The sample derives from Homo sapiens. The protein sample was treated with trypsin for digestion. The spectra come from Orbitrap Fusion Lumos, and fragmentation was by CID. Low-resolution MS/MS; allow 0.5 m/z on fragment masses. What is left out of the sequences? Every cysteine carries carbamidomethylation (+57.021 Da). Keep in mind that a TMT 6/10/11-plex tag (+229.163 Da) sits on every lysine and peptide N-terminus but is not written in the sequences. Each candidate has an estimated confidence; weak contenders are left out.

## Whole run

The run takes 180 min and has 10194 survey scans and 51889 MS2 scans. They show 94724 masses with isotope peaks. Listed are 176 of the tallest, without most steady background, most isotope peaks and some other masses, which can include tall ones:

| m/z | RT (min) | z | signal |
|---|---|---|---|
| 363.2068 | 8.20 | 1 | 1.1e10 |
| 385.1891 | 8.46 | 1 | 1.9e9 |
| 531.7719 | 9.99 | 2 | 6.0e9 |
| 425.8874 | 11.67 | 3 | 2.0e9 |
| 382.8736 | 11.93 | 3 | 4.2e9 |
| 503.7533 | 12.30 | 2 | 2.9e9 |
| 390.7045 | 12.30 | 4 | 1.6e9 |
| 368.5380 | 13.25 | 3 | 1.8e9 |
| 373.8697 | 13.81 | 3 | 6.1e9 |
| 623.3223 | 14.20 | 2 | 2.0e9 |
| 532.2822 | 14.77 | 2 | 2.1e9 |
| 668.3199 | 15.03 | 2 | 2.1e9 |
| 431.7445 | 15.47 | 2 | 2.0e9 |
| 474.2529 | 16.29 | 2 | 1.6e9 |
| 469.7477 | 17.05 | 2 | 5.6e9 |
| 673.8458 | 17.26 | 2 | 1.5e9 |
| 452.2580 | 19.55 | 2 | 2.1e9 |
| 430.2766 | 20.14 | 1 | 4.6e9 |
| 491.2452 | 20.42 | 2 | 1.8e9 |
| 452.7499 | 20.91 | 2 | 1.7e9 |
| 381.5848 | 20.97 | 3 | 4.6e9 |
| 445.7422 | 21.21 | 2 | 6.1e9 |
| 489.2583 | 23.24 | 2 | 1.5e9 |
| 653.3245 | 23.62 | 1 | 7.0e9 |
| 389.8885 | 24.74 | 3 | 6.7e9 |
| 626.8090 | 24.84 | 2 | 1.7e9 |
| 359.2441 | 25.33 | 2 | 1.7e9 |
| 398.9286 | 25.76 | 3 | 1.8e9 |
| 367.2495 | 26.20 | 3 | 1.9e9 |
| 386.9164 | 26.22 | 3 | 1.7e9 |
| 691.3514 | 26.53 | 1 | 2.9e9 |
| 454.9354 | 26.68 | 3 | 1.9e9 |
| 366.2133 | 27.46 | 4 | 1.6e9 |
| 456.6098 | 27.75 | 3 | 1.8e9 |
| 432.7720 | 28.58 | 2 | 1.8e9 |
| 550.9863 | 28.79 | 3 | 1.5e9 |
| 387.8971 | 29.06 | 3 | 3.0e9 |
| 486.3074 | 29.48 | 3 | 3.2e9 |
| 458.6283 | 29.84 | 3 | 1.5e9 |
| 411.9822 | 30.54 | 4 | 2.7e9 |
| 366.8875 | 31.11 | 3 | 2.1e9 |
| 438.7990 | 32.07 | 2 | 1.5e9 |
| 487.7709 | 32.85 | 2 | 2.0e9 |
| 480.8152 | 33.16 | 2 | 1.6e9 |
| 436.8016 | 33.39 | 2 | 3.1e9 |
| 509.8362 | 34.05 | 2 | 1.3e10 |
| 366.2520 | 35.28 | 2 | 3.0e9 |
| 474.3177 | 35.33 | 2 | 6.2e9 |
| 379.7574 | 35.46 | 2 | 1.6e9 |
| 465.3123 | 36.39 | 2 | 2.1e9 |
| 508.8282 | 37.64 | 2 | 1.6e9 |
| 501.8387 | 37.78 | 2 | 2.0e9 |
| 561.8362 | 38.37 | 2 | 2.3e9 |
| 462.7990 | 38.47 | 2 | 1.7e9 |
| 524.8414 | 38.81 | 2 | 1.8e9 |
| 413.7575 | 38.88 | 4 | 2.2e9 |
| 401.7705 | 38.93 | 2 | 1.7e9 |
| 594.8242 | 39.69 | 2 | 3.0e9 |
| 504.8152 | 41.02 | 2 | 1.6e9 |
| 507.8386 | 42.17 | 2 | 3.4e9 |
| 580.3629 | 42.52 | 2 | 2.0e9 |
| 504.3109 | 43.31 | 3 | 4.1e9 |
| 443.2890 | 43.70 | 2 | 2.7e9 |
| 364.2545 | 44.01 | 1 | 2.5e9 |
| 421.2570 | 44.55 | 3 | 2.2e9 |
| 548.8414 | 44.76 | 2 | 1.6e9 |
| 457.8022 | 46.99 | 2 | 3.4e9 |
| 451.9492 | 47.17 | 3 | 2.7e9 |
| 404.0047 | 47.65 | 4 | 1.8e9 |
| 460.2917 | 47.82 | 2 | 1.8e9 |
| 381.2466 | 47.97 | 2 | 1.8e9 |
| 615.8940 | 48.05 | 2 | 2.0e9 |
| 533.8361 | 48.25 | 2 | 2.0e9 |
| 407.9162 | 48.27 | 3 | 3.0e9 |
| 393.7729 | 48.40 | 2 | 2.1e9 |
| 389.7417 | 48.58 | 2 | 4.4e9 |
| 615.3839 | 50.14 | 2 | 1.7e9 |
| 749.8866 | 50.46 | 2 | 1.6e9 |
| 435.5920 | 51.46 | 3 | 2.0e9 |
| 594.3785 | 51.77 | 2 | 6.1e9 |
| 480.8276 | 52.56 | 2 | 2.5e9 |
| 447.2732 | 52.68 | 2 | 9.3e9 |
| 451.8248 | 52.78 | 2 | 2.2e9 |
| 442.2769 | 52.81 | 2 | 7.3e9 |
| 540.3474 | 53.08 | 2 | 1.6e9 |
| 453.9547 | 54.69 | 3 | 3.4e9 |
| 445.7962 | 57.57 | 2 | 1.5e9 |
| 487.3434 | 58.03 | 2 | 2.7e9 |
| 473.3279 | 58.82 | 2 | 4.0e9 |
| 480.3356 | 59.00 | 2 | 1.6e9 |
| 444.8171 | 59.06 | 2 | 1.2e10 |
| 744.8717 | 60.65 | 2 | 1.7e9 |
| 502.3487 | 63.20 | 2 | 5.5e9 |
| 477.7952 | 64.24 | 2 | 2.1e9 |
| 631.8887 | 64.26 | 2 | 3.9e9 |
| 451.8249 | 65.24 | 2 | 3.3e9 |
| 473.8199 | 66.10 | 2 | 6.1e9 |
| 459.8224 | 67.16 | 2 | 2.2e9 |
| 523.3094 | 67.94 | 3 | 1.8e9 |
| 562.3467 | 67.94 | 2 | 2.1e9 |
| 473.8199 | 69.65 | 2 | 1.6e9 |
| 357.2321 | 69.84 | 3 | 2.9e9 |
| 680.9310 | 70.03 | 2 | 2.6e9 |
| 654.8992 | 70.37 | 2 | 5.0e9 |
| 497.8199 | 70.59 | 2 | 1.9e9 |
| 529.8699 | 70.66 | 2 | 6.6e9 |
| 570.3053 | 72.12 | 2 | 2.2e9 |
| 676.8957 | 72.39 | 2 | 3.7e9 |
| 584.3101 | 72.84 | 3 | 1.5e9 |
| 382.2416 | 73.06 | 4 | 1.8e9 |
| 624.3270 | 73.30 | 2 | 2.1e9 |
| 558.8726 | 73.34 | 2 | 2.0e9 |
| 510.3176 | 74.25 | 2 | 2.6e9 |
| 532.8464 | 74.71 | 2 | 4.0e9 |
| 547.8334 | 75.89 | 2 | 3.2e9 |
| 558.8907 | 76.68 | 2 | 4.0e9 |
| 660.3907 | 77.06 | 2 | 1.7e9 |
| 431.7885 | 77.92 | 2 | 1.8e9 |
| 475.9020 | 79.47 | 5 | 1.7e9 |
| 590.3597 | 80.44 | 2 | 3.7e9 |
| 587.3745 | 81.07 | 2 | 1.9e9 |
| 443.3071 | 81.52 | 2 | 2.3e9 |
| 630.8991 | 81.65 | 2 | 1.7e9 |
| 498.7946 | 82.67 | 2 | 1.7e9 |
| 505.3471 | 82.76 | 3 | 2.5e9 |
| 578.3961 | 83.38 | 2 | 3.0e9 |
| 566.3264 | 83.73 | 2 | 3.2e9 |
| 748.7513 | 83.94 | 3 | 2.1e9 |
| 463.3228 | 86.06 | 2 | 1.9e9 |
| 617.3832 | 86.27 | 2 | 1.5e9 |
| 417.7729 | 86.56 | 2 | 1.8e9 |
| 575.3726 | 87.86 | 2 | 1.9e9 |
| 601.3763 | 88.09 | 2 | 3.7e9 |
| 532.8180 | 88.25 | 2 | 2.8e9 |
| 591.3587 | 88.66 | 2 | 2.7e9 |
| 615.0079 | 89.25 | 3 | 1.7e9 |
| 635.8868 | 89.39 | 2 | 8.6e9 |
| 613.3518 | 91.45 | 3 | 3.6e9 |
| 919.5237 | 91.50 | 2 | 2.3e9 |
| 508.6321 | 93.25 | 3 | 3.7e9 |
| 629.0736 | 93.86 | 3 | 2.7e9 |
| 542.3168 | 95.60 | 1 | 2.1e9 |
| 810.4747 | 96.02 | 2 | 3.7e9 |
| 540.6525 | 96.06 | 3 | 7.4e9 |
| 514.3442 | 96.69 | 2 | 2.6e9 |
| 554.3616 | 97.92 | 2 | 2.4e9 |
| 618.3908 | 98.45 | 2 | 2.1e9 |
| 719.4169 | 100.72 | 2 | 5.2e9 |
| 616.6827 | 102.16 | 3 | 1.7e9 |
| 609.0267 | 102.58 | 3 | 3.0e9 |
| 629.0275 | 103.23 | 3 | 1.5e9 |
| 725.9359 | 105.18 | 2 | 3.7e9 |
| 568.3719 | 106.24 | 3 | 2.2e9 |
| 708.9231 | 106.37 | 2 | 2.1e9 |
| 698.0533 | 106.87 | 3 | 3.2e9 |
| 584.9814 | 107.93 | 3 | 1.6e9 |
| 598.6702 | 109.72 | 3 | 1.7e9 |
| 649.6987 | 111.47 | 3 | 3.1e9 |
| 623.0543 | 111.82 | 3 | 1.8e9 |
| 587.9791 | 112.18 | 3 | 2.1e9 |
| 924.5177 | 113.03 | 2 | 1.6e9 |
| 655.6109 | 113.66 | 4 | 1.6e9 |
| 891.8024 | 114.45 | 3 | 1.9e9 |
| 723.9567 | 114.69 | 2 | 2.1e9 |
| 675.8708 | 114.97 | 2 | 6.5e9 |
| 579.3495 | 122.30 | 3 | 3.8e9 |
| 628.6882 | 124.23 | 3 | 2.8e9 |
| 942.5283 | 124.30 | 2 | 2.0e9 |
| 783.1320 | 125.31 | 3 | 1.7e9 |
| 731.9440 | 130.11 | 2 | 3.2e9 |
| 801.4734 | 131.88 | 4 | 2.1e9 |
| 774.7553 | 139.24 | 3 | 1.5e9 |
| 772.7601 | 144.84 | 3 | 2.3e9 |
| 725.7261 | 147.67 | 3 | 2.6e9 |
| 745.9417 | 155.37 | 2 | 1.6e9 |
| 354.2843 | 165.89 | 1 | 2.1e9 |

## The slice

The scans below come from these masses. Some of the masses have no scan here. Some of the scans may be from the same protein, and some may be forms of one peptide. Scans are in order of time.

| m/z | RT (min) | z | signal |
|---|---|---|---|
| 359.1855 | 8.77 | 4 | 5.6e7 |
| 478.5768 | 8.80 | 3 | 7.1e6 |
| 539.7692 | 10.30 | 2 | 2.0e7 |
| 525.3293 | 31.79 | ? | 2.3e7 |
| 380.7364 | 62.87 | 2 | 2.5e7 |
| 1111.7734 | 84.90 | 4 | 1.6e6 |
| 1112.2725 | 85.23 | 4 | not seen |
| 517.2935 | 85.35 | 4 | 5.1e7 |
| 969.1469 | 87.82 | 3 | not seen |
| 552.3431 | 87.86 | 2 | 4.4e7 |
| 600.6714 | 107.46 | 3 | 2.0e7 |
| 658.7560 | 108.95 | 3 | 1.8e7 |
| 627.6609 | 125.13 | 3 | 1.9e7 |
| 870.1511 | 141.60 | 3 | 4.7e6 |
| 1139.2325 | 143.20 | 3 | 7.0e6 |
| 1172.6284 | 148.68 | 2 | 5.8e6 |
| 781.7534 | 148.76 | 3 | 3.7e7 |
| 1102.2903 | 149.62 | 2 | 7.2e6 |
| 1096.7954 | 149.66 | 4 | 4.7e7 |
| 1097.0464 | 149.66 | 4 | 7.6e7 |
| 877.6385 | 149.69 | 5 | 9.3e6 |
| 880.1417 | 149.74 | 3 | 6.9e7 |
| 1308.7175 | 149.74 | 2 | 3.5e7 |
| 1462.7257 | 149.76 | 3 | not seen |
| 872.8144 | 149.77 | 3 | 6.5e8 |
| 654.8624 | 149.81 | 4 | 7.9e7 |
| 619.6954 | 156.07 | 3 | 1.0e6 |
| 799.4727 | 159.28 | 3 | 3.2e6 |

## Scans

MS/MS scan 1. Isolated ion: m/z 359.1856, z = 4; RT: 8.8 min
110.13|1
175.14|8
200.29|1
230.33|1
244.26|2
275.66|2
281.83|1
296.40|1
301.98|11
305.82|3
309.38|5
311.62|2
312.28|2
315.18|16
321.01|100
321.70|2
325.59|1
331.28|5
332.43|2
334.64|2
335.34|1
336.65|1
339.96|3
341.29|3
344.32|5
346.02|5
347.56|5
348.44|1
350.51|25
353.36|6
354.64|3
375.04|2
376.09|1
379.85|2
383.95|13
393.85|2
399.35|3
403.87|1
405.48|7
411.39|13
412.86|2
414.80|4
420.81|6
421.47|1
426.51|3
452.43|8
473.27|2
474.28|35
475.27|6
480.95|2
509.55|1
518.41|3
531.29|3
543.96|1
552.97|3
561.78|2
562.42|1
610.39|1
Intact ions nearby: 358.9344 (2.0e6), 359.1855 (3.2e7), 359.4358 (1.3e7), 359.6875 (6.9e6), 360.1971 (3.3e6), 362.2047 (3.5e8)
Proposed peptide: EDGHRPNSHR
Reliability: probable
Also possible: n/a
What each peak is: y1+ (175.14) | y2+ (312.28) | y3+ (399.35) | y5++ (305.82) | y6++ (383.95) | y8+++ (321.01) | b2+ (474.28) | b3+ (531.29) | b5++ (412.86) | b7++ (518.41) | b8++ (561.78) | a1+ (331.28) | y7+++ or b6-H2O+++ (301.98) | y8-H2O+++ or y8-NH3+++ (315.18) | y7++ or b6-H2O++ (452.43) | b2+ iso1 (475.27)

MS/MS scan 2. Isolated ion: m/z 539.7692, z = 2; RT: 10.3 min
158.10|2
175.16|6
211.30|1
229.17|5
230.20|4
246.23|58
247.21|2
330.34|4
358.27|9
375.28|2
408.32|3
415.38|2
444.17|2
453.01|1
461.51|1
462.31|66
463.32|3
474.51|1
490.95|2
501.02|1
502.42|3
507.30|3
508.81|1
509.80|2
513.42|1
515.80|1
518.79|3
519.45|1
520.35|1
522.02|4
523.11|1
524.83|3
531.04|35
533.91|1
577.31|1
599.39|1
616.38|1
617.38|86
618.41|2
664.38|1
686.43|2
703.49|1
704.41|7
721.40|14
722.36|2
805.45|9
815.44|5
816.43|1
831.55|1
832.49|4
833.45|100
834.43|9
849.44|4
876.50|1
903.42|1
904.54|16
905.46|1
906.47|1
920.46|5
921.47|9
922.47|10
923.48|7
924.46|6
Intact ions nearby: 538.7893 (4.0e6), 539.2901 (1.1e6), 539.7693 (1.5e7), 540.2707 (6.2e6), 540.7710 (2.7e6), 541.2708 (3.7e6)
Proposed peptide: QGSDSEAR
Reliability: secure
Also possible: n/a
What each peak is: y1+ (175.16) | y2+ (246.23) | y4+ (462.31) | y7+ (721.40) | b1+ (358.27) | b3+ (502.42) | b4+ (617.38) | b5+ (704.41) | b6+ (833.45) | b7+ (904.54) | y2-NH3+ (229.17) | b6-H2O+ (815.44) | a1+ (330.34) | a6+ (805.45) | precursor-H2O++ (531.04) | y4+ iso1 (463.32) | b4+ iso1 (618.41) | y7+ iso1 (722.36) | b6+ iso1 (834.43) | b7+ iso1 (905.46)

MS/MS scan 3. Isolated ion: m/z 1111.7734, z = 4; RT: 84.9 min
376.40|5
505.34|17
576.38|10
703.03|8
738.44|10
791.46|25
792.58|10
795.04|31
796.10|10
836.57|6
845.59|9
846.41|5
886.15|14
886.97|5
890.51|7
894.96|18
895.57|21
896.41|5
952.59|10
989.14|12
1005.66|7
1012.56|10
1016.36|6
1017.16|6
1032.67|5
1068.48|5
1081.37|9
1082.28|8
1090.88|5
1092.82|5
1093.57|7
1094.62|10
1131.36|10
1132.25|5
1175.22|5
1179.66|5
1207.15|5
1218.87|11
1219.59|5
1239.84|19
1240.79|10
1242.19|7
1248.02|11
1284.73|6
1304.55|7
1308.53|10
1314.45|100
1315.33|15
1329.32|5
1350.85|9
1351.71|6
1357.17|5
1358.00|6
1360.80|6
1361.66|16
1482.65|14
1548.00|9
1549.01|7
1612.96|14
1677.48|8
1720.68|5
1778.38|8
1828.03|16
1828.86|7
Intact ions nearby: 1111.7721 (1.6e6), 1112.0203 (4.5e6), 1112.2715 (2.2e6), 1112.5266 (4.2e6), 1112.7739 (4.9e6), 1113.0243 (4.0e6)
Proposed peptide: NQEKESDDALTVNEETSEENNQMEESDVSQAEK
Reliability: secure
Also possible: n/a
What each peak is: y1+ (376.40) | y2+ (505.34) | y3+ (576.38) | y5+ (791.46) | y6+ (890.51) | y7+ (1005.66) | y8+ (1092.82) | y10+ (1350.85) | y19++ (1207.15) | b8++ (703.03) | b9++ (738.44) | b10++ (795.04) | b11++ (845.59) | b12++ (894.96) | b15++ (1081.37) | b16++ (1131.36) | b17++ (1175.22) | b18++ (1239.84) | b22++ (1482.65) | b23++ (1548.00) | y5+ iso1 (792.58) | y10+ iso1 (1351.71)

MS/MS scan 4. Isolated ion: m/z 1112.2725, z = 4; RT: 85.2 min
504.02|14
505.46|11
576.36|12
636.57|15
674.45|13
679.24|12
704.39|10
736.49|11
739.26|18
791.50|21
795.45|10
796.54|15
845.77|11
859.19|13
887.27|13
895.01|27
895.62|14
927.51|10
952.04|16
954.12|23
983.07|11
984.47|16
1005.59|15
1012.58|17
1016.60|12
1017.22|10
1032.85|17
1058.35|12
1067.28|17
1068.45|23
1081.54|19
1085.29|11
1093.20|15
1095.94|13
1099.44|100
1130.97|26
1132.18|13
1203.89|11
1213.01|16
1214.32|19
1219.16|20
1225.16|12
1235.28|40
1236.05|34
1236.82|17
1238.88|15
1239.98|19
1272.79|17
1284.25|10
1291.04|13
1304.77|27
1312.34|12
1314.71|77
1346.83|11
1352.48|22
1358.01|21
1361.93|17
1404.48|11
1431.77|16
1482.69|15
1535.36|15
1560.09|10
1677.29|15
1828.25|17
Proposed peptide: N(+0.98)QEKESDDALTVNEETSEENNQMEESDVSQAEK via the M+1 peak
Reliability: uncertain
Also possible: NQ(+0.98)EKESDDALTVNEETSEENNQMEESDVSQAEK via the M+1 peak [outside chance]; NQEKESDDALTVN(+0.98)EETSEENNQMEESDVSQAEK via the M+1 peak [outside chance]
What each peak is (top candidate): y2+ (505.46) | y3+ (576.36) | y4+ (704.39) | y5+ (791.50) | y7+ (1005.59) | b10++ (795.45) | b12++ (895.62) | b14++ (1017.22) | b15++ (1081.54) | b18++ (1239.98) | b19++ (1304.77) | b22++ (1482.69) | b25++ (1677.29) | b28++ (1828.25) | b20++ or y32-H2O+++ (1361.93)

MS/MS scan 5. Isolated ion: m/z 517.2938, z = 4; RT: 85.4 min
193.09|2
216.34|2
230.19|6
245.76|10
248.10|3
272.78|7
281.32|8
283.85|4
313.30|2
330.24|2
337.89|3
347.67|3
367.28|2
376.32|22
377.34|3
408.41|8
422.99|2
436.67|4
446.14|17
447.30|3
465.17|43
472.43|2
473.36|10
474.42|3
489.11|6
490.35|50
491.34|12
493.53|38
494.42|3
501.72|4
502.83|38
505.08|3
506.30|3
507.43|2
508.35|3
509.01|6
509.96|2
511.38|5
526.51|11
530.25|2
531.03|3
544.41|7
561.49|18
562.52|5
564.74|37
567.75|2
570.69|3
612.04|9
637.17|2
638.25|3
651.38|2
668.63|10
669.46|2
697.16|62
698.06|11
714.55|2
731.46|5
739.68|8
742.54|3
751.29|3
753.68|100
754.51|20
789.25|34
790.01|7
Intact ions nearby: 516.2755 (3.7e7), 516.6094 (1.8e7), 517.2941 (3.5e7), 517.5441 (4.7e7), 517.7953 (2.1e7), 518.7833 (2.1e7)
Proposed peptide: HQAQIDHYLGLANK
Reliability: secure
Also possible: n/a
What each peak is: y1+ (376.32) | y2+ (490.35) | y2++ (245.76) | y3+ (561.49) | y3++ (281.32) | y5+ (731.46) | b1+ (367.28) | b8++ (612.04) | b8+++ (408.41) | b9++ (668.63) | b9+++ (446.14) | b10++ (697.16) | b10+++ (465.17) | b11++ (753.68) | b11+++ (502.83) | b12++ (789.25) | b12+++ (526.51) | b13+++ (564.74) | y2-NH3+ (473.36) | y1+ iso1 (377.34) | y2-NH3+ iso1 (474.42) | y2+ iso1 (491.34) | y3+ iso1 (562.52)

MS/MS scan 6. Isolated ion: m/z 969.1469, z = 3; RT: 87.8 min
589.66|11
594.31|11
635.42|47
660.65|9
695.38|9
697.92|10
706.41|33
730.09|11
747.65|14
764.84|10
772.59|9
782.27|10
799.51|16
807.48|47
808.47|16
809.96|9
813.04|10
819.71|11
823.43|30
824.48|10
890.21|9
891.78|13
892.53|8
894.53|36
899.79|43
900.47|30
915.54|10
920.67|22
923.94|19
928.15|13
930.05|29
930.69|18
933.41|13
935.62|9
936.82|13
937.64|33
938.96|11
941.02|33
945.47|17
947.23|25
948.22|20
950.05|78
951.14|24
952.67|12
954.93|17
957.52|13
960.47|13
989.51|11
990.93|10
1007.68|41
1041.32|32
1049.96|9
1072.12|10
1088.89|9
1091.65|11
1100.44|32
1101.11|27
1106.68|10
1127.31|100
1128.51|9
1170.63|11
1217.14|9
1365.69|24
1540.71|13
Proposed peptide: GGSYTQAASSDSAQGSDVSLTACKV
Reliability: secure
Also possible: n/a
What each peak is: y3+ (635.42) | y4+ (706.41) | y5+ (807.48) | y6+ (920.67) | y7+ (1007.68) | y8+ (1106.68) | y11+ (1365.69) | y12++ (747.65) | b4+ (594.31) | b5+ (695.38) | b6+ (823.43) | b7+ (894.53) | b14+ (1540.71) | b15++ (799.51) | b17++ (900.47) | b18++ (950.05) | b20++ (1049.96) | b21++ (1100.44) | b13-H2O++ (697.92) | b18-H2O++ (941.02) | b21-H2O++ (1091.65) | b22-H2O++ (1127.31) | y5+ iso1 (808.47) | b6+ iso1 (824.48)

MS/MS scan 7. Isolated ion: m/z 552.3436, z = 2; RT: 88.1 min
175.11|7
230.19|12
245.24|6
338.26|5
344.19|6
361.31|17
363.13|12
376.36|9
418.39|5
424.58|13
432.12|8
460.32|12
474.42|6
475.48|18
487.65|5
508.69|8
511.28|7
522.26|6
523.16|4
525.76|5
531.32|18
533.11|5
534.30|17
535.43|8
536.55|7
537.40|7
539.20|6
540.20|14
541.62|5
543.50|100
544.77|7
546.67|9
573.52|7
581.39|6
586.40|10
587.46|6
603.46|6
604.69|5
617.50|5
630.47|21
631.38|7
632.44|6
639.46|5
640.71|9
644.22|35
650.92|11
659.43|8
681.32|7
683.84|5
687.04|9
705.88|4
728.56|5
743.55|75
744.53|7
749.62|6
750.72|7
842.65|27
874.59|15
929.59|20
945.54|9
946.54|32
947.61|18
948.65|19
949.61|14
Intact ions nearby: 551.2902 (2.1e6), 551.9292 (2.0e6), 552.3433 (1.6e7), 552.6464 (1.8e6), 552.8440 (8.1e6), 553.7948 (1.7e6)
Proposed peptide: MVAVLVSR
Reliability: secure
Also possible: n/a
What each peak is: y1+ (175.11) | y4+ (474.42) | y5+ (573.52) | y7+ (743.55) | b2+ (460.32) | b3+ (531.32) | b4+ (630.47) | b6+ (842.65) | b7+ (929.59) | y2-NH3+ (245.24) | y3-NH3+ (344.19) | y3+ or b1+ (361.31) | precursor-H2O++ (543.50) | b4+ iso1 (631.38) | y7+ iso1 (744.53)

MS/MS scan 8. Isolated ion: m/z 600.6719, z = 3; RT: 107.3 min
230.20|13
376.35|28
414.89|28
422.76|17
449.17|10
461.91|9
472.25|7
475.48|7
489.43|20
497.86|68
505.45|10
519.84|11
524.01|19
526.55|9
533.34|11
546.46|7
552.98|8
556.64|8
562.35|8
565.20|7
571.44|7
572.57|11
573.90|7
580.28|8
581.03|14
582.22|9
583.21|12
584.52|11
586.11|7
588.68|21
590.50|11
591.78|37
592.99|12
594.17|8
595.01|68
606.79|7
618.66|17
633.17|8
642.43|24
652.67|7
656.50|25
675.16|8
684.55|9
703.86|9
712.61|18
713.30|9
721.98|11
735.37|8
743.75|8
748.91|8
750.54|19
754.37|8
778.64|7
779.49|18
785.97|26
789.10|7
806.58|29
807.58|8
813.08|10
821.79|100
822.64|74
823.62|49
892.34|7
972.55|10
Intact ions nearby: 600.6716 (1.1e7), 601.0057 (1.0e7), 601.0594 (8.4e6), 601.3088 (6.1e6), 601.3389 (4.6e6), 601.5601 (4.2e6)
Proposed peptide: AGALNSNDAFVLK with a sodium ion in place of a proton (+21.982 Da) (unlocalised)
Reliability: probable
Also possible: n/a
What each peak is: y1+ (376.35) | y2+ (489.43) | y5+ (806.58) | y11++ (721.98) | y12++ (750.54) | b8++ (497.86) | b9++ (533.34) | b10++ (606.79) | y3-NH3+ (571.44) | b5+ or b11++ (656.50) | precursor-H2O+++ (595.01) | y5+ iso1 (807.58)

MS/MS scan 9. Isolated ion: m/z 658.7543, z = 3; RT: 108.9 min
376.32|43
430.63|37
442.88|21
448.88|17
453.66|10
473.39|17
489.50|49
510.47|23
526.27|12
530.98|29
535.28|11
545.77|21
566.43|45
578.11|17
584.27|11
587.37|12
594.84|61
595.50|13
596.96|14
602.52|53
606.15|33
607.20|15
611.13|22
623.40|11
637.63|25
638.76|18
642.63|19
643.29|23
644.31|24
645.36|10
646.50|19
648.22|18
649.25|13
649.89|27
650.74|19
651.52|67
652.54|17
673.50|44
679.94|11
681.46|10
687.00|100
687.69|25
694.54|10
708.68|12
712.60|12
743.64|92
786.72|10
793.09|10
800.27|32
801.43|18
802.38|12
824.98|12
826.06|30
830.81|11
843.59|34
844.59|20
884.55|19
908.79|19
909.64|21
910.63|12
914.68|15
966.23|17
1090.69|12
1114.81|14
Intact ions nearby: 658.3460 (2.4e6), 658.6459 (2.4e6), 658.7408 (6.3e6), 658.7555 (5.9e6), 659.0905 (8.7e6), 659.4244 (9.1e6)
Proposed peptide: KGTDTVAGLALIK
Reliability: secure
Also possible: n/a
What each peak is: y1+ (376.32) | y2+ (489.50) | y3+ (602.52) | y4+ (673.50) | y5+ (786.72) | y6+ (843.59) | y7+ (914.68) | y9+ (1114.81) | y12++ (694.54) | b1+ (587.37) | b6++ (530.98) | b7++ (566.43) | b8++ (594.84) | b9++ (651.52) | b10++ (687.00) | b11++ (743.64) | b12++ (800.27) | y6+ iso1 (844.59)

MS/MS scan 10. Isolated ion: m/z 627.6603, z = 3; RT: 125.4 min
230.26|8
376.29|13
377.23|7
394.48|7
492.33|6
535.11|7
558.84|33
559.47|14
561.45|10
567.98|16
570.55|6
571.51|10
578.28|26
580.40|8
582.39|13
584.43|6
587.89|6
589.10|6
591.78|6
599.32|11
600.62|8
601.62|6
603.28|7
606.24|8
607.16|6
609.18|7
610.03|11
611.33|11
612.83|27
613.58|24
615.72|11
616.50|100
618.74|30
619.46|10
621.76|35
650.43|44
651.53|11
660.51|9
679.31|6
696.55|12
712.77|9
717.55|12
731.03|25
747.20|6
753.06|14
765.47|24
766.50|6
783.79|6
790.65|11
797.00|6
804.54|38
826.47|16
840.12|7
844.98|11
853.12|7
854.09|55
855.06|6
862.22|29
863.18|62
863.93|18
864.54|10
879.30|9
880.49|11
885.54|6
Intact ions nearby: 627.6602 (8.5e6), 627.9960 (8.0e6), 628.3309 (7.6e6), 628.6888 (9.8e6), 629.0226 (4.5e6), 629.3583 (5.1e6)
Proposed peptide: FIAVGYVDDTQFVR, carrying a sodium ion in place of a proton (+21.982 Da) at an undetermined site
Reliability: probable
Also possible: n/a
What each peak is: y5+ (650.43) | y6+ (765.47) | y10++ (611.33) | y12++ (696.55) | y13++ (753.06) | b3+ (561.45) | b4+ (660.51) | b5+ (717.55) | b6+ (880.49) | b8++ (558.84) | b9++ (616.50) | b11++ (731.03) | b12++ (804.54) | b13++ (854.09) | b13-H2O++ (844.98) | precursor-H2O+++ (621.76) | y5+ iso1 (651.53) | y6+ iso1 (766.50)

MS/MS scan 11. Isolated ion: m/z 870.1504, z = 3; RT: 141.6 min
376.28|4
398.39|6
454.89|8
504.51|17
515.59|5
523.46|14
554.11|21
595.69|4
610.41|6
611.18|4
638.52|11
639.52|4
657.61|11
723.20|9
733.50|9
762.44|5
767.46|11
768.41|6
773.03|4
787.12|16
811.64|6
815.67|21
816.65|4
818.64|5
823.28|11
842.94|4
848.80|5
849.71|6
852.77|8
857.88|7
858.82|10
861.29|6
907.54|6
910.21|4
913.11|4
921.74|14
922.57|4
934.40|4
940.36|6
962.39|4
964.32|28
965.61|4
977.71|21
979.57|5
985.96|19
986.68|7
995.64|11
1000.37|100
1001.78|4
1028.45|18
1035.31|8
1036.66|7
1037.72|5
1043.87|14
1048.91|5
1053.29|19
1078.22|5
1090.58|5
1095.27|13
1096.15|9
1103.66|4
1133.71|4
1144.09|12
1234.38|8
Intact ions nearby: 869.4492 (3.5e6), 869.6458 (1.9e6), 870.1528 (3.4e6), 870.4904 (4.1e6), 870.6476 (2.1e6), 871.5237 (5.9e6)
Proposed peptide: KLEAELGNMQGLVEDFK
Reliability: probable
Also possible: n/a
What each peak is: y1+ (376.28) | y2+ (523.46) | y3+ (638.52) | y4+ (767.46) | y6+ (979.57) | y7+ (1036.66) | b8++ (657.61) | b9++ (723.20) | b10++ (787.12) | b11++ (815.67) | b13++ (921.74) | b14++ (985.96) | b15++ (1043.87) | b3-H2O+ (811.64) | y3+ iso1 (639.52) | y4+ iso1 (768.41) | y7+ iso1 (1037.72)

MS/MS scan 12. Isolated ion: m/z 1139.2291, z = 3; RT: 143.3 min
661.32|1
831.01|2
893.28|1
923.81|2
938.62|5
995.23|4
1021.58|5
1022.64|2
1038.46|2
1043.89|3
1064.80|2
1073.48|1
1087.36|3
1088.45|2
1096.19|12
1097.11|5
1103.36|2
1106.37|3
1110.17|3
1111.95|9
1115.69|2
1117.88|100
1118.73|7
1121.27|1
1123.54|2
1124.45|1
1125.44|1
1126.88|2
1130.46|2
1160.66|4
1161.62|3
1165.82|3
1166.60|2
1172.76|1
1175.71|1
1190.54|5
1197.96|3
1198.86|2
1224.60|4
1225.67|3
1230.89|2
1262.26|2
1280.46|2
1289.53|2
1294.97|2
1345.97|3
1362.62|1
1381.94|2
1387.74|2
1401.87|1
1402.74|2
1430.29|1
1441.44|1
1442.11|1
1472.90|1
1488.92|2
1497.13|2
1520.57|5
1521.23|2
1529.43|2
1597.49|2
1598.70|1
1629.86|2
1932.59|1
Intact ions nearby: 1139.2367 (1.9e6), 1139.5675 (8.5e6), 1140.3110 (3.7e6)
Proposed peptide: QLYEEEIRELQSQISDTSVVLSM(+15.99)DNSR via the M+1 peak
Reliability: outside chance
Also possible: QLYEEEIRELQSQISDTSVVLSM(+15.99)DN(+0.98)SR [outside chance]; QLYEEEIRELQSQ(+0.98)ISDTSVVLSM(+15.99)DNSR [outside chance]; Q(+0.98)LYEEEIRELQSQISDTSVVLSM(+15.99)DNSR [outside chance]
What each peak is (top candidate): y10+ (1123.54) | y11+ (1224.60) | y21++ (1197.96) | b6+ (1021.58) | b13++ (938.62) | b14++ (995.23) | b16++ (1096.19) | b20++ (1289.53) | b21++ (1345.97) | b9-NH3+ (1402.74) | b6+ iso1 (1022.64) | y10+ iso1 (1124.45) | y11+ iso1 (1225.67)

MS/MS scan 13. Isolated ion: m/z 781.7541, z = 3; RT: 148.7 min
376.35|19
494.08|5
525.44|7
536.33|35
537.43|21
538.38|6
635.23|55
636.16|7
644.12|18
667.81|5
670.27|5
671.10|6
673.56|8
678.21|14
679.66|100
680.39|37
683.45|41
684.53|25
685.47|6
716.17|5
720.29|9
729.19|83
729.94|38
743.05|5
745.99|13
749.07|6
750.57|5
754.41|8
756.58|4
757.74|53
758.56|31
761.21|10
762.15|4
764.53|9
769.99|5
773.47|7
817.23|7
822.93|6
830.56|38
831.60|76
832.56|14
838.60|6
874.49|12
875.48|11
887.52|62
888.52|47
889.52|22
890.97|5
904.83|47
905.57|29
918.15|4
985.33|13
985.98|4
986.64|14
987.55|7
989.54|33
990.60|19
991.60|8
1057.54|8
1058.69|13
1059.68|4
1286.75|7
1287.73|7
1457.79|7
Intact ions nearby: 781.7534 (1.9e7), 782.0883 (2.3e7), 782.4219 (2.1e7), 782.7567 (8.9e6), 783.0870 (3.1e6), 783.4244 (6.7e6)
Proposed peptide: MSIAELDPSIAVGFFCK
Reliability: secure
Also possible: n/a
What each peak is: y1+ (376.35) | y2+ (536.33) | y3+ (683.45) | y4+ (830.56) | y5+ (887.52) | y6+ (986.64) | y6++ (494.08) | y7+ (1057.54) | y10++ (678.21) | b6+ (874.49) | b7+ (989.54) | b10+ (1286.75) | b10++ (644.12) | b11++ (679.66) | b12++ (729.19) | b13++ (757.74) | b15++ (904.83) | y6+ iso1 (987.55) | b7+ iso1 (990.60)

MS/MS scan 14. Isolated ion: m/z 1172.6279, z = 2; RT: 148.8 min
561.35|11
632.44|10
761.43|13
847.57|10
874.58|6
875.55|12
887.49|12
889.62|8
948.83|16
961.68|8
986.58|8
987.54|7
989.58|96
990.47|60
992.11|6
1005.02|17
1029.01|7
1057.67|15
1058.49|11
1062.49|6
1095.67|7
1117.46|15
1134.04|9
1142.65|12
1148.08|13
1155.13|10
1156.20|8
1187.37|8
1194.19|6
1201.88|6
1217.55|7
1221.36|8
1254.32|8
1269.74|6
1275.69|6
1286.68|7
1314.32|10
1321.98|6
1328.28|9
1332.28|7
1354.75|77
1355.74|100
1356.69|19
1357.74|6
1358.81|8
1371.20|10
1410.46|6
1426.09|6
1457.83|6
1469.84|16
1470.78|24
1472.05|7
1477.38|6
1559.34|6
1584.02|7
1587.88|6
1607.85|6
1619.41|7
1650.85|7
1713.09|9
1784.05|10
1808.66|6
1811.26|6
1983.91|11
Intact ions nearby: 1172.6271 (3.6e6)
Proposed peptide: MSIAELDPSIAVGFFCK via the M+1 peak
Reliability: secure
Also possible: n/a
What each peak is: y5+ (887.49) | y6+ (986.58) | y7+ (1057.67) | y10+ (1354.75) | y11+ (1469.84) | y15++ (948.83) | y16++ (992.11) | b3+ (561.35) | b4+ (632.44) | b5+ (761.43) | b6+ (874.58) | b7+ (989.58) | b10+ (1286.68) | b11+ (1357.74) | y13-H2O++ (847.57) | b10-NH3+ (1269.74) | a7+ (961.68) | b7+ iso1 (990.47) | y7+ iso1 (1058.49)

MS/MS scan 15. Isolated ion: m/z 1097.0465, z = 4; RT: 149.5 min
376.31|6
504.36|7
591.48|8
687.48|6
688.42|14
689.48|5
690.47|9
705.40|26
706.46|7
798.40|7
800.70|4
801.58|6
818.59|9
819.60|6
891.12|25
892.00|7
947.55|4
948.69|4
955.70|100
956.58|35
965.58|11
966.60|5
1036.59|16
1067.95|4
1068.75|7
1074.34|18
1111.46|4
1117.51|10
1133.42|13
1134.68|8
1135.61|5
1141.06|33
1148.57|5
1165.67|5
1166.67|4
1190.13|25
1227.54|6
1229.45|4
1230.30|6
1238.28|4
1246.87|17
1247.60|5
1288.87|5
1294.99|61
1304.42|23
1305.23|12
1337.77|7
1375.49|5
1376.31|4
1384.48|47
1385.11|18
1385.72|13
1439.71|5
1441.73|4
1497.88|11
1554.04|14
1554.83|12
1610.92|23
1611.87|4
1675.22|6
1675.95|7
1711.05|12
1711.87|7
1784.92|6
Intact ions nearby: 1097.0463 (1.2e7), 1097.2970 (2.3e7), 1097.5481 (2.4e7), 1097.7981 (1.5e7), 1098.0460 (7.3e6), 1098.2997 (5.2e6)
Proposed peptide: WKGFTDADN(+0.98)TWEPEENLDCPELIEAFLNSQK
Reliability: favoured
Also possible: WKGFTDADNTWEPEENLDCPELIEAFLNSQK via the M+1 peak [outside chance]; WKGFTDADNTWEPEEN(+0.98)LDCPELIEAFLNSQK [outside chance]
What each peak is (top candidate): y1+ (376.31) | y2+ (504.36) | y3+ (591.48) | y4+ (705.40) | y5+ (818.59) | y6+ (965.58) | y7+ (1036.59) | y8+ (1165.67) | b8++ (690.47) | b10++ (798.40) | b12++ (955.70) | b15++ (1133.42) | b18++ (1304.42) | b19++ (1384.48) | b21++ (1497.88) | b22++ (1554.04) | b23++ (1610.92) | b24++ (1675.22) | b25++ (1711.05) | y4-NH3+ (688.42) | y8-NH3+ (1148.57) | b17++ or b7-H2O+ (1246.87) | y4-NH3+ iso1 (689.48) | y4+ iso1 (706.46) | y5+ iso1 (819.60) | y6+ iso1 (966.60) | y8+ iso1 (1166.67)

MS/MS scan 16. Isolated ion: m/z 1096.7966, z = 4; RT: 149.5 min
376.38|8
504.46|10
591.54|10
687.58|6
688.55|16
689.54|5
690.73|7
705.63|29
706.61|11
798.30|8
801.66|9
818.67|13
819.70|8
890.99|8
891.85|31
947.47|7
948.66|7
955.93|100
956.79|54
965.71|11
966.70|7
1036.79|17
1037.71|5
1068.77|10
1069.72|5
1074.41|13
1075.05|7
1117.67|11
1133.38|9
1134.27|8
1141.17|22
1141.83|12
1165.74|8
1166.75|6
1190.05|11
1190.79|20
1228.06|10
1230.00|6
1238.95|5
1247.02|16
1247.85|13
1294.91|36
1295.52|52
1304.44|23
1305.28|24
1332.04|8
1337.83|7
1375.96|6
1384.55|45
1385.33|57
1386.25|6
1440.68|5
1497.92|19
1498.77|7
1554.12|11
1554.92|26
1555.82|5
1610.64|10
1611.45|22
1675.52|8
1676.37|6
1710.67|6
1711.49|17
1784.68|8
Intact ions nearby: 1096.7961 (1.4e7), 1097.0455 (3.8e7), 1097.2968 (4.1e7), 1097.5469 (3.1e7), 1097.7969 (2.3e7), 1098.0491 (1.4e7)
Proposed peptide: WKGFTDADNTWEPEENLDCPELIEAFLNSQK
Reliability: secure
Also possible: n/a
What each peak is: y1+ (376.38) | y2+ (504.46) | y3+ (591.54) | y4+ (705.63) | y5+ (818.67) | y6+ (965.71) | y7+ (1036.79) | y8+ (1165.74) | b8++ (690.73) | b10++ (798.30) | b11++ (890.99) | b12++ (955.93) | b14++ (1068.77) | b15++ (1133.38) | b17++ (1247.02) | b18++ (1304.44) | b19++ (1384.55) | b22++ (1554.12) | b23++ (1610.64) | b25++ (1710.67) | y4-H2O+ (687.58) | y4-NH3+ (688.55) | y5-NH3+ (801.66) | y6-NH3+ (948.66) | b18-H2O++ (1295.52) | y18++ or b16++ (1190.05) | y4-NH3+ iso1 (689.54) | y4+ iso1 (706.61) | y5+ iso1 (819.70) | y6+ iso1 (966.70) | y7+ iso1 (1037.71) | y8+ iso1 (1166.75)

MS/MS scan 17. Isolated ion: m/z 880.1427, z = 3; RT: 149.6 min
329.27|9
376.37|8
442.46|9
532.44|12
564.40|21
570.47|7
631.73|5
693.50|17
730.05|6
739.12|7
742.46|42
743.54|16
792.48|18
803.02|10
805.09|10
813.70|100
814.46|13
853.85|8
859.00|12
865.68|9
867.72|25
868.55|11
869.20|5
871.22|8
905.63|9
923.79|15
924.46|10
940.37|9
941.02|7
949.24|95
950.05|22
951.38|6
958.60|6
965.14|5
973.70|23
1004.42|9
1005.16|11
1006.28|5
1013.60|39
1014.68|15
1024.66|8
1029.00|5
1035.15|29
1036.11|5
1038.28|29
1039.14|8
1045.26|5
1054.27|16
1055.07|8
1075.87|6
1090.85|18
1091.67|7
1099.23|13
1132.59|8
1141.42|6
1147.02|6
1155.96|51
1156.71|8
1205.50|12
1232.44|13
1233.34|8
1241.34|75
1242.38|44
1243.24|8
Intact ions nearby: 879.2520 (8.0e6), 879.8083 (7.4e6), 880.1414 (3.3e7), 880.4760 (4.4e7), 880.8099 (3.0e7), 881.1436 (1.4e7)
Proposed peptide: unknown

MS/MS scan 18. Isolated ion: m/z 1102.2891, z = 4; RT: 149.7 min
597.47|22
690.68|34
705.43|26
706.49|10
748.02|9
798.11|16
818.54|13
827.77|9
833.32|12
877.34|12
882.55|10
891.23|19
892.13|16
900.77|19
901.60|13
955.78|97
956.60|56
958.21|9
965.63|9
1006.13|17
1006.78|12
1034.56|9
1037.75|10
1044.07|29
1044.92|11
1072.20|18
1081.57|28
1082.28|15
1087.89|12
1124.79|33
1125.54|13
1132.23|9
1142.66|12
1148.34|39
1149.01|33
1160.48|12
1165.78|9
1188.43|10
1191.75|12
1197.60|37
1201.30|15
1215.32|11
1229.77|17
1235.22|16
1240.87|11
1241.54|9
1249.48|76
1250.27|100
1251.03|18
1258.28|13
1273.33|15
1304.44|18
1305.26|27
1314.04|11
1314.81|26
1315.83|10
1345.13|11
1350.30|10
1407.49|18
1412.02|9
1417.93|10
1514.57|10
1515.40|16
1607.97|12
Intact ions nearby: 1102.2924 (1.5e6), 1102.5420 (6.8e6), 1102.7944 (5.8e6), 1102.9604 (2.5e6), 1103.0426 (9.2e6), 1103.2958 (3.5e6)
Proposed peptide: WKGFTDADNTWEPEENLDCPELIEAFLNSQK, carrying a sodium ion in place of a proton (+21.982 Da) at an undetermined site
Reliability: uncertain
Also possible: n/a
What each peak is: y4+ (705.43) | y5+ (818.54) | y6+ (965.63) | y8+ (1165.78) | y14++ (958.21) | y19++ (1249.48) | y20++ (1314.04) | y23++ (1514.57) | b6++ (597.47) | b8++ (690.68) | b10++ (798.11) | b11++ (891.23) | b12++ (955.78) | y4+ iso1 (706.49)

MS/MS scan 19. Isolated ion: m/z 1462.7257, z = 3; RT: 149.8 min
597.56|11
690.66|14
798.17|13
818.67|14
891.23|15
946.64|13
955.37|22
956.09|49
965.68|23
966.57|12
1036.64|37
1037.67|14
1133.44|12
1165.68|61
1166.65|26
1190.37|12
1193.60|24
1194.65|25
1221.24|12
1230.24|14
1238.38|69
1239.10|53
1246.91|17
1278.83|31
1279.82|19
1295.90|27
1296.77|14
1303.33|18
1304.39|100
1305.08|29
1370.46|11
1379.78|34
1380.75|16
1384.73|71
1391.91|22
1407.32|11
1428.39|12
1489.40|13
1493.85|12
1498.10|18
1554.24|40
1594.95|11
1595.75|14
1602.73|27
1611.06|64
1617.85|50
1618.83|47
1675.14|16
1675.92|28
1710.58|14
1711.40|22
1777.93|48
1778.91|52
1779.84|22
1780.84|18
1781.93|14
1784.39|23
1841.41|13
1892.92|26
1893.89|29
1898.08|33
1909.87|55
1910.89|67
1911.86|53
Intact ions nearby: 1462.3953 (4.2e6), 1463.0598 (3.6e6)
Proposed peptide: WKGFTDADN(+0.98)TWEPEENLDCPELIEAFLNSQK via the M+1 peak
Reliability: favoured
Also possible: WKGFTDADNTWEPEEN(+0.98)LDCPELIEAFLNSQK via the M+1 peak [outside chance]
What each peak is (top candidate): y6+ (965.68) | y7+ (1036.64) | y8+ (1165.68) | y9+ (1278.83) | y10+ (1391.91) | y12+ (1617.85) | y13+ (1777.93) | y19++ (1238.38) | b6+ (1193.60) | b6++ (597.56) | b8+ (1379.78) | b8++ (690.66) | b10+ (1595.75) | b12++ (956.09) | b15++ (1133.44) | b18++ (1304.39) | b19++ (1384.73) | b21++ (1498.10) | b22++ (1554.24) | b23++ (1611.06) | b26++ (1784.39) | b28++ (1898.08) | y14+ or b12-H2O+ (1892.92) | y6+ iso1 (966.57) | y7+ iso1 (1037.67) | y8+ iso1 (1166.65) | y9+ iso1 (1279.82) | b8+ iso1 (1380.75) | y12+ iso1 (1618.83) | y13+ iso1 (1778.91)

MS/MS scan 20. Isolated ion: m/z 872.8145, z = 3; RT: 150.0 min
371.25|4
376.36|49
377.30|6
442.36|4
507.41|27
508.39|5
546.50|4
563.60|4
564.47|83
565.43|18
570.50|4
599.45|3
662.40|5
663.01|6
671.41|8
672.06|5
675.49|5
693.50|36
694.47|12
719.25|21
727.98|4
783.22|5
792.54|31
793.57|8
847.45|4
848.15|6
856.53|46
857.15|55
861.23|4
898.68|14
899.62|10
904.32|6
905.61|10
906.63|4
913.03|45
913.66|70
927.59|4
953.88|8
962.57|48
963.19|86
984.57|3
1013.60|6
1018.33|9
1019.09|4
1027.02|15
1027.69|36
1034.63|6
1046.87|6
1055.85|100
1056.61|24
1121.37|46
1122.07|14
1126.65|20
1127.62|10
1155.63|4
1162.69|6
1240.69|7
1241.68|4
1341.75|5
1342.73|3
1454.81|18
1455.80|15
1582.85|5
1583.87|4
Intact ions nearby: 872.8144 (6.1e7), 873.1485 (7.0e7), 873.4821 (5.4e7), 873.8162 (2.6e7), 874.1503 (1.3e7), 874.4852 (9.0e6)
Proposed peptide: VIQGDGVDINTLQEIVEGMK
Reliability: secure
Also possible: n/a
What each peak is: y1+ (376.36) | y2+ (507.41) | y3+ (564.47) | y4+ (693.50) | y5+ (792.54) | y6+ (905.61) | y7+ (1034.63) | y8+ (1162.69) | b2+ (442.36) | b3+ (570.50) | b7+ (898.68) | b8+ (1013.60) | b9+ (1126.65) | b10+ (1240.69) | b11+ (1341.75) | b11++ (671.41) | b12+ (1454.81) | b12++ (727.98) | b13+ (1582.85) | b14++ (856.53) | b15++ (913.03) | b16++ (962.57) | b17++ (1027.02) | b18++ (1055.85) | b19++ (1121.37) | y3-H2O+ (546.50) | y4-H2O+ (675.49) | b11-H2O++ (662.40) | b12-H2O++ (719.25) | b17-H2O++ (1018.33) | a4+ (599.45) | y1+ iso1 (377.30) | y2+ iso1 (508.39) | y3+ iso1 (565.43) | y4+ iso1 (694.47) | b7+ iso1 (899.62) | y6+ iso1 (906.63) | b9+ iso1 (1127.62) | b10+ iso1 (1241.68) | b11+ iso1 (1342.73) | b12+ iso1 (1455.80) | b13+ iso1 (1583.87)

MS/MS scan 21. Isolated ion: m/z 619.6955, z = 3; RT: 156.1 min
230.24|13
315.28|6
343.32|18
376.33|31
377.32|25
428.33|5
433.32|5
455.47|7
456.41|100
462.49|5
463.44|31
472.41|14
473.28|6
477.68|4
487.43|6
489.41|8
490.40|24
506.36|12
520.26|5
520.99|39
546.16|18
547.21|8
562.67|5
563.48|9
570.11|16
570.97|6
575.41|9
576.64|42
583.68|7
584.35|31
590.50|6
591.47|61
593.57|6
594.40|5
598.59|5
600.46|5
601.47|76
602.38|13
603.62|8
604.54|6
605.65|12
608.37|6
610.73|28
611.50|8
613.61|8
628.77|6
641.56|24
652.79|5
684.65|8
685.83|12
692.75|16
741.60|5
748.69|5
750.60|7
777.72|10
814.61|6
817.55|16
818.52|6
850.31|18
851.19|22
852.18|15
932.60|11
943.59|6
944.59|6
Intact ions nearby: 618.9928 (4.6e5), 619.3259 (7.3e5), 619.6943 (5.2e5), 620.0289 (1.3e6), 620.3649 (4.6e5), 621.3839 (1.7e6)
Proposed peptide: LFLVDDLVDSLK plus a sodium ion in place of a proton (+21.982 Da), site not determined
Reliability: probable
Also possible: n/a
What each peak is: y1+ (376.33) | y2+ (489.41) | y3+ (576.64) | y6++ (463.44) | y7++ (520.99) | y10++ (684.65) | b1+ (343.32) | b2+ (490.40) | b5+ (817.55) | b6+ (932.60) | b9++ (641.56) | b11++ (741.60) | a1+ (315.28) | a3+ (575.41) | b2-H2O+ or y2-NH3+ (472.41) | b5+ iso1 (818.52)

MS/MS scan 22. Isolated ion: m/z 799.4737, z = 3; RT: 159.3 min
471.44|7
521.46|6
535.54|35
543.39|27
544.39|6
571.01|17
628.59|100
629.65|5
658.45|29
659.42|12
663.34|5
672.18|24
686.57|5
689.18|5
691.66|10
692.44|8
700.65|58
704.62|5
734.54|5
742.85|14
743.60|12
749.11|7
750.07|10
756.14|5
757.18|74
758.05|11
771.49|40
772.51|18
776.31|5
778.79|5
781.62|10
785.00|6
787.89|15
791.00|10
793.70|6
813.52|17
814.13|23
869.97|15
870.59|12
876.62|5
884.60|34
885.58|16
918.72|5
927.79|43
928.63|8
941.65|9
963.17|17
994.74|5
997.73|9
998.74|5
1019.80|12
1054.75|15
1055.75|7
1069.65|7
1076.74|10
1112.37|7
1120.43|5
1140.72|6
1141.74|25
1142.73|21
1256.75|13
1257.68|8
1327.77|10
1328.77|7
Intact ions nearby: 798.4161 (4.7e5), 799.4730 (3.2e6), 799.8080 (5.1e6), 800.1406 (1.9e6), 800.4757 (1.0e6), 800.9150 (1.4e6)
Proposed peptide: RLVETLQADSGLLLDALLAR
Reliability: secure
Also possible: n/a
What each peak is: y5+ (543.39) | y6+ (658.45) | y7+ (771.49) | y8+ (884.60) | y9+ (997.73) | y10+ (1054.75) | y11+ (1141.74) | y12+ (1256.75) | y13+ (1327.77) | y15++ (785.00) | b6+ (941.65) | b7+ (1069.65) | b7++ (535.54) | b8+ (1140.72) | b8++ (571.01) | b9++ (628.59) | b10++ (672.18) | b11++ (700.65) | b12++ (757.18) | b13++ (813.52) | b14++ (869.97) | b15++ (927.79) | b16++ (963.17) | b17++ (1019.80) | b11-H2O++ (691.66) | b15-H2O++ (918.72) | y5+ iso1 (544.39) | y6+ iso1 (659.42) | y7+ iso1 (772.51) | y8+ iso1 (885.58) | y9+ iso1 (998.74) | y10+ iso1 (1055.75) | y11+ iso1 (1142.73) | y12+ iso1 (1257.68) | y13+ iso1 (1328.77)

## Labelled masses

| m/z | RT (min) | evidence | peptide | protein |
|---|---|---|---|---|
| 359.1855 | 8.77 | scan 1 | EDGHRPNSHR | PAF1 |
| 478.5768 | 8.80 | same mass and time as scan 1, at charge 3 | EDGHRPNSHR | PAF1 |
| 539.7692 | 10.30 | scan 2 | QGSDSEAR | NDUFV3 |
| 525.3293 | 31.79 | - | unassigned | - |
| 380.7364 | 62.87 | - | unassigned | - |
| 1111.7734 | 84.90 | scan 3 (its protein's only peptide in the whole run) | NQEKESDDALTVNEETSEENNQMEESDVSQAEK | PPP4R2 (rests on one peptide) |
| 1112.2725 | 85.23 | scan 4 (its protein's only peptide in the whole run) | N(+0.98)QEKESDDALTVNEETSEENNQMEESDVSQAEK via the M+1 peak (uncertain) | PPP4R2 (rests on one peptide) |
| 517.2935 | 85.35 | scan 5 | HQAQIDHYLGLANK | RTN4 |
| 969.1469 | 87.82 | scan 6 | GGSYTQAASSDSAQGSDVSLTACKV | HLA-A |
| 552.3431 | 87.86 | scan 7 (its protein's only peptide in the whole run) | MVAVLVSR | YIPF3 (rests on one peptide) |
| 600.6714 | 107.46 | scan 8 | AGALNSNDAFVLK with a sodium ion in place of a proton (+21.982 Da) (unlocalised) | GSN |
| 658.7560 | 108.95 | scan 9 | KGTDTVAGLALIK | NAMPT |
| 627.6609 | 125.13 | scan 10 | FIAVGYVDDTQFVR with a sodium ion in place of a proton (+21.982 Da) (unlocalised) | HLA-A |
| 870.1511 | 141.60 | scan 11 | KLEAELGNMQGLVEDFK | KRT8 (or a close relative) |
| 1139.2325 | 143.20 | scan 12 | QLYEEEIRELQSQISDTSVVLSM(+15.99)DNSR via the M+1 peak (only a guess) | KRT8 (or a close relative), if the peptide is right |
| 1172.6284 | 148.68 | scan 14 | MSIAELDPSIAVGFFCK via the M+1 peak | ATG4B |
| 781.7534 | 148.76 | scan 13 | MSIAELDPSIAVGFFCK | ATG4B |
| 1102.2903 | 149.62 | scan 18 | WKGFTDADNTWEPEENLDCPELIEAFLNSQK with a sodium ion in place of a proton (+21.982 Da); the site is not settled (only a guess) | CBX3, if the peptide is right |
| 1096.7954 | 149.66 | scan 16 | WKGFTDADNTWEPEENLDCPELIEAFLNSQK | CBX3 |
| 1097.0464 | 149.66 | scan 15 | WKGFTDADN(+0.98)TWEPEENLDCPELIEAFLNSQK (modification uncertain) | CBX3 |
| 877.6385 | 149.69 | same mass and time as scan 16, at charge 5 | WKGFTDADNTWEPEENLDCPELIEAFLNSQK | CBX3 |
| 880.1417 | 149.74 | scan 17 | unassigned | - |
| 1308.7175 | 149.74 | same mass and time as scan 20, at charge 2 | VIQGDGVDINTLQEIVEGMK | NAMPT |
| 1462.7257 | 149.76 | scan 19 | WKGFTDADN(+0.98)TWEPEENLDCPELIEAFLNSQK via the M+1 peak (uncertain) | CBX3 |
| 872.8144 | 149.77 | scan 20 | VIQGDGVDINTLQEIVEGMK | NAMPT |
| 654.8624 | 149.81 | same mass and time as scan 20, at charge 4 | VIQGDGVDINTLQEIVEGMK | NAMPT |
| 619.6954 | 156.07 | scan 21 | LFLVDDLVDSLK plus a sodium ion in place of a proton (+21.982 Da), site not determined | RTN4 |
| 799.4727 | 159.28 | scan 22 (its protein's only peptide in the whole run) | RLVETLQADSGLLLDALLAR | NOL3 (rests on one peptide) |

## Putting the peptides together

- Scans 5 and 21: 2 peptides of Reticulon-4 (RTN4, Q9NQC3). These scans cover residues 1109-1120 and 1158-1171 of its 1192 residues.
- Scans 6 and 10: 2 peptides of HLA class I histocompatibility antigen, A alpha chain (HLA-A, P04439). These scans cover residues 46-59 and 341-365 of its 365 residues.
- Scans 9 and 20: 2 peptides of Nicotinamide phosphoribosyltransferase (NAMPT, P43490). These scans cover residues 216-228 and 350-369 of its 491 residues.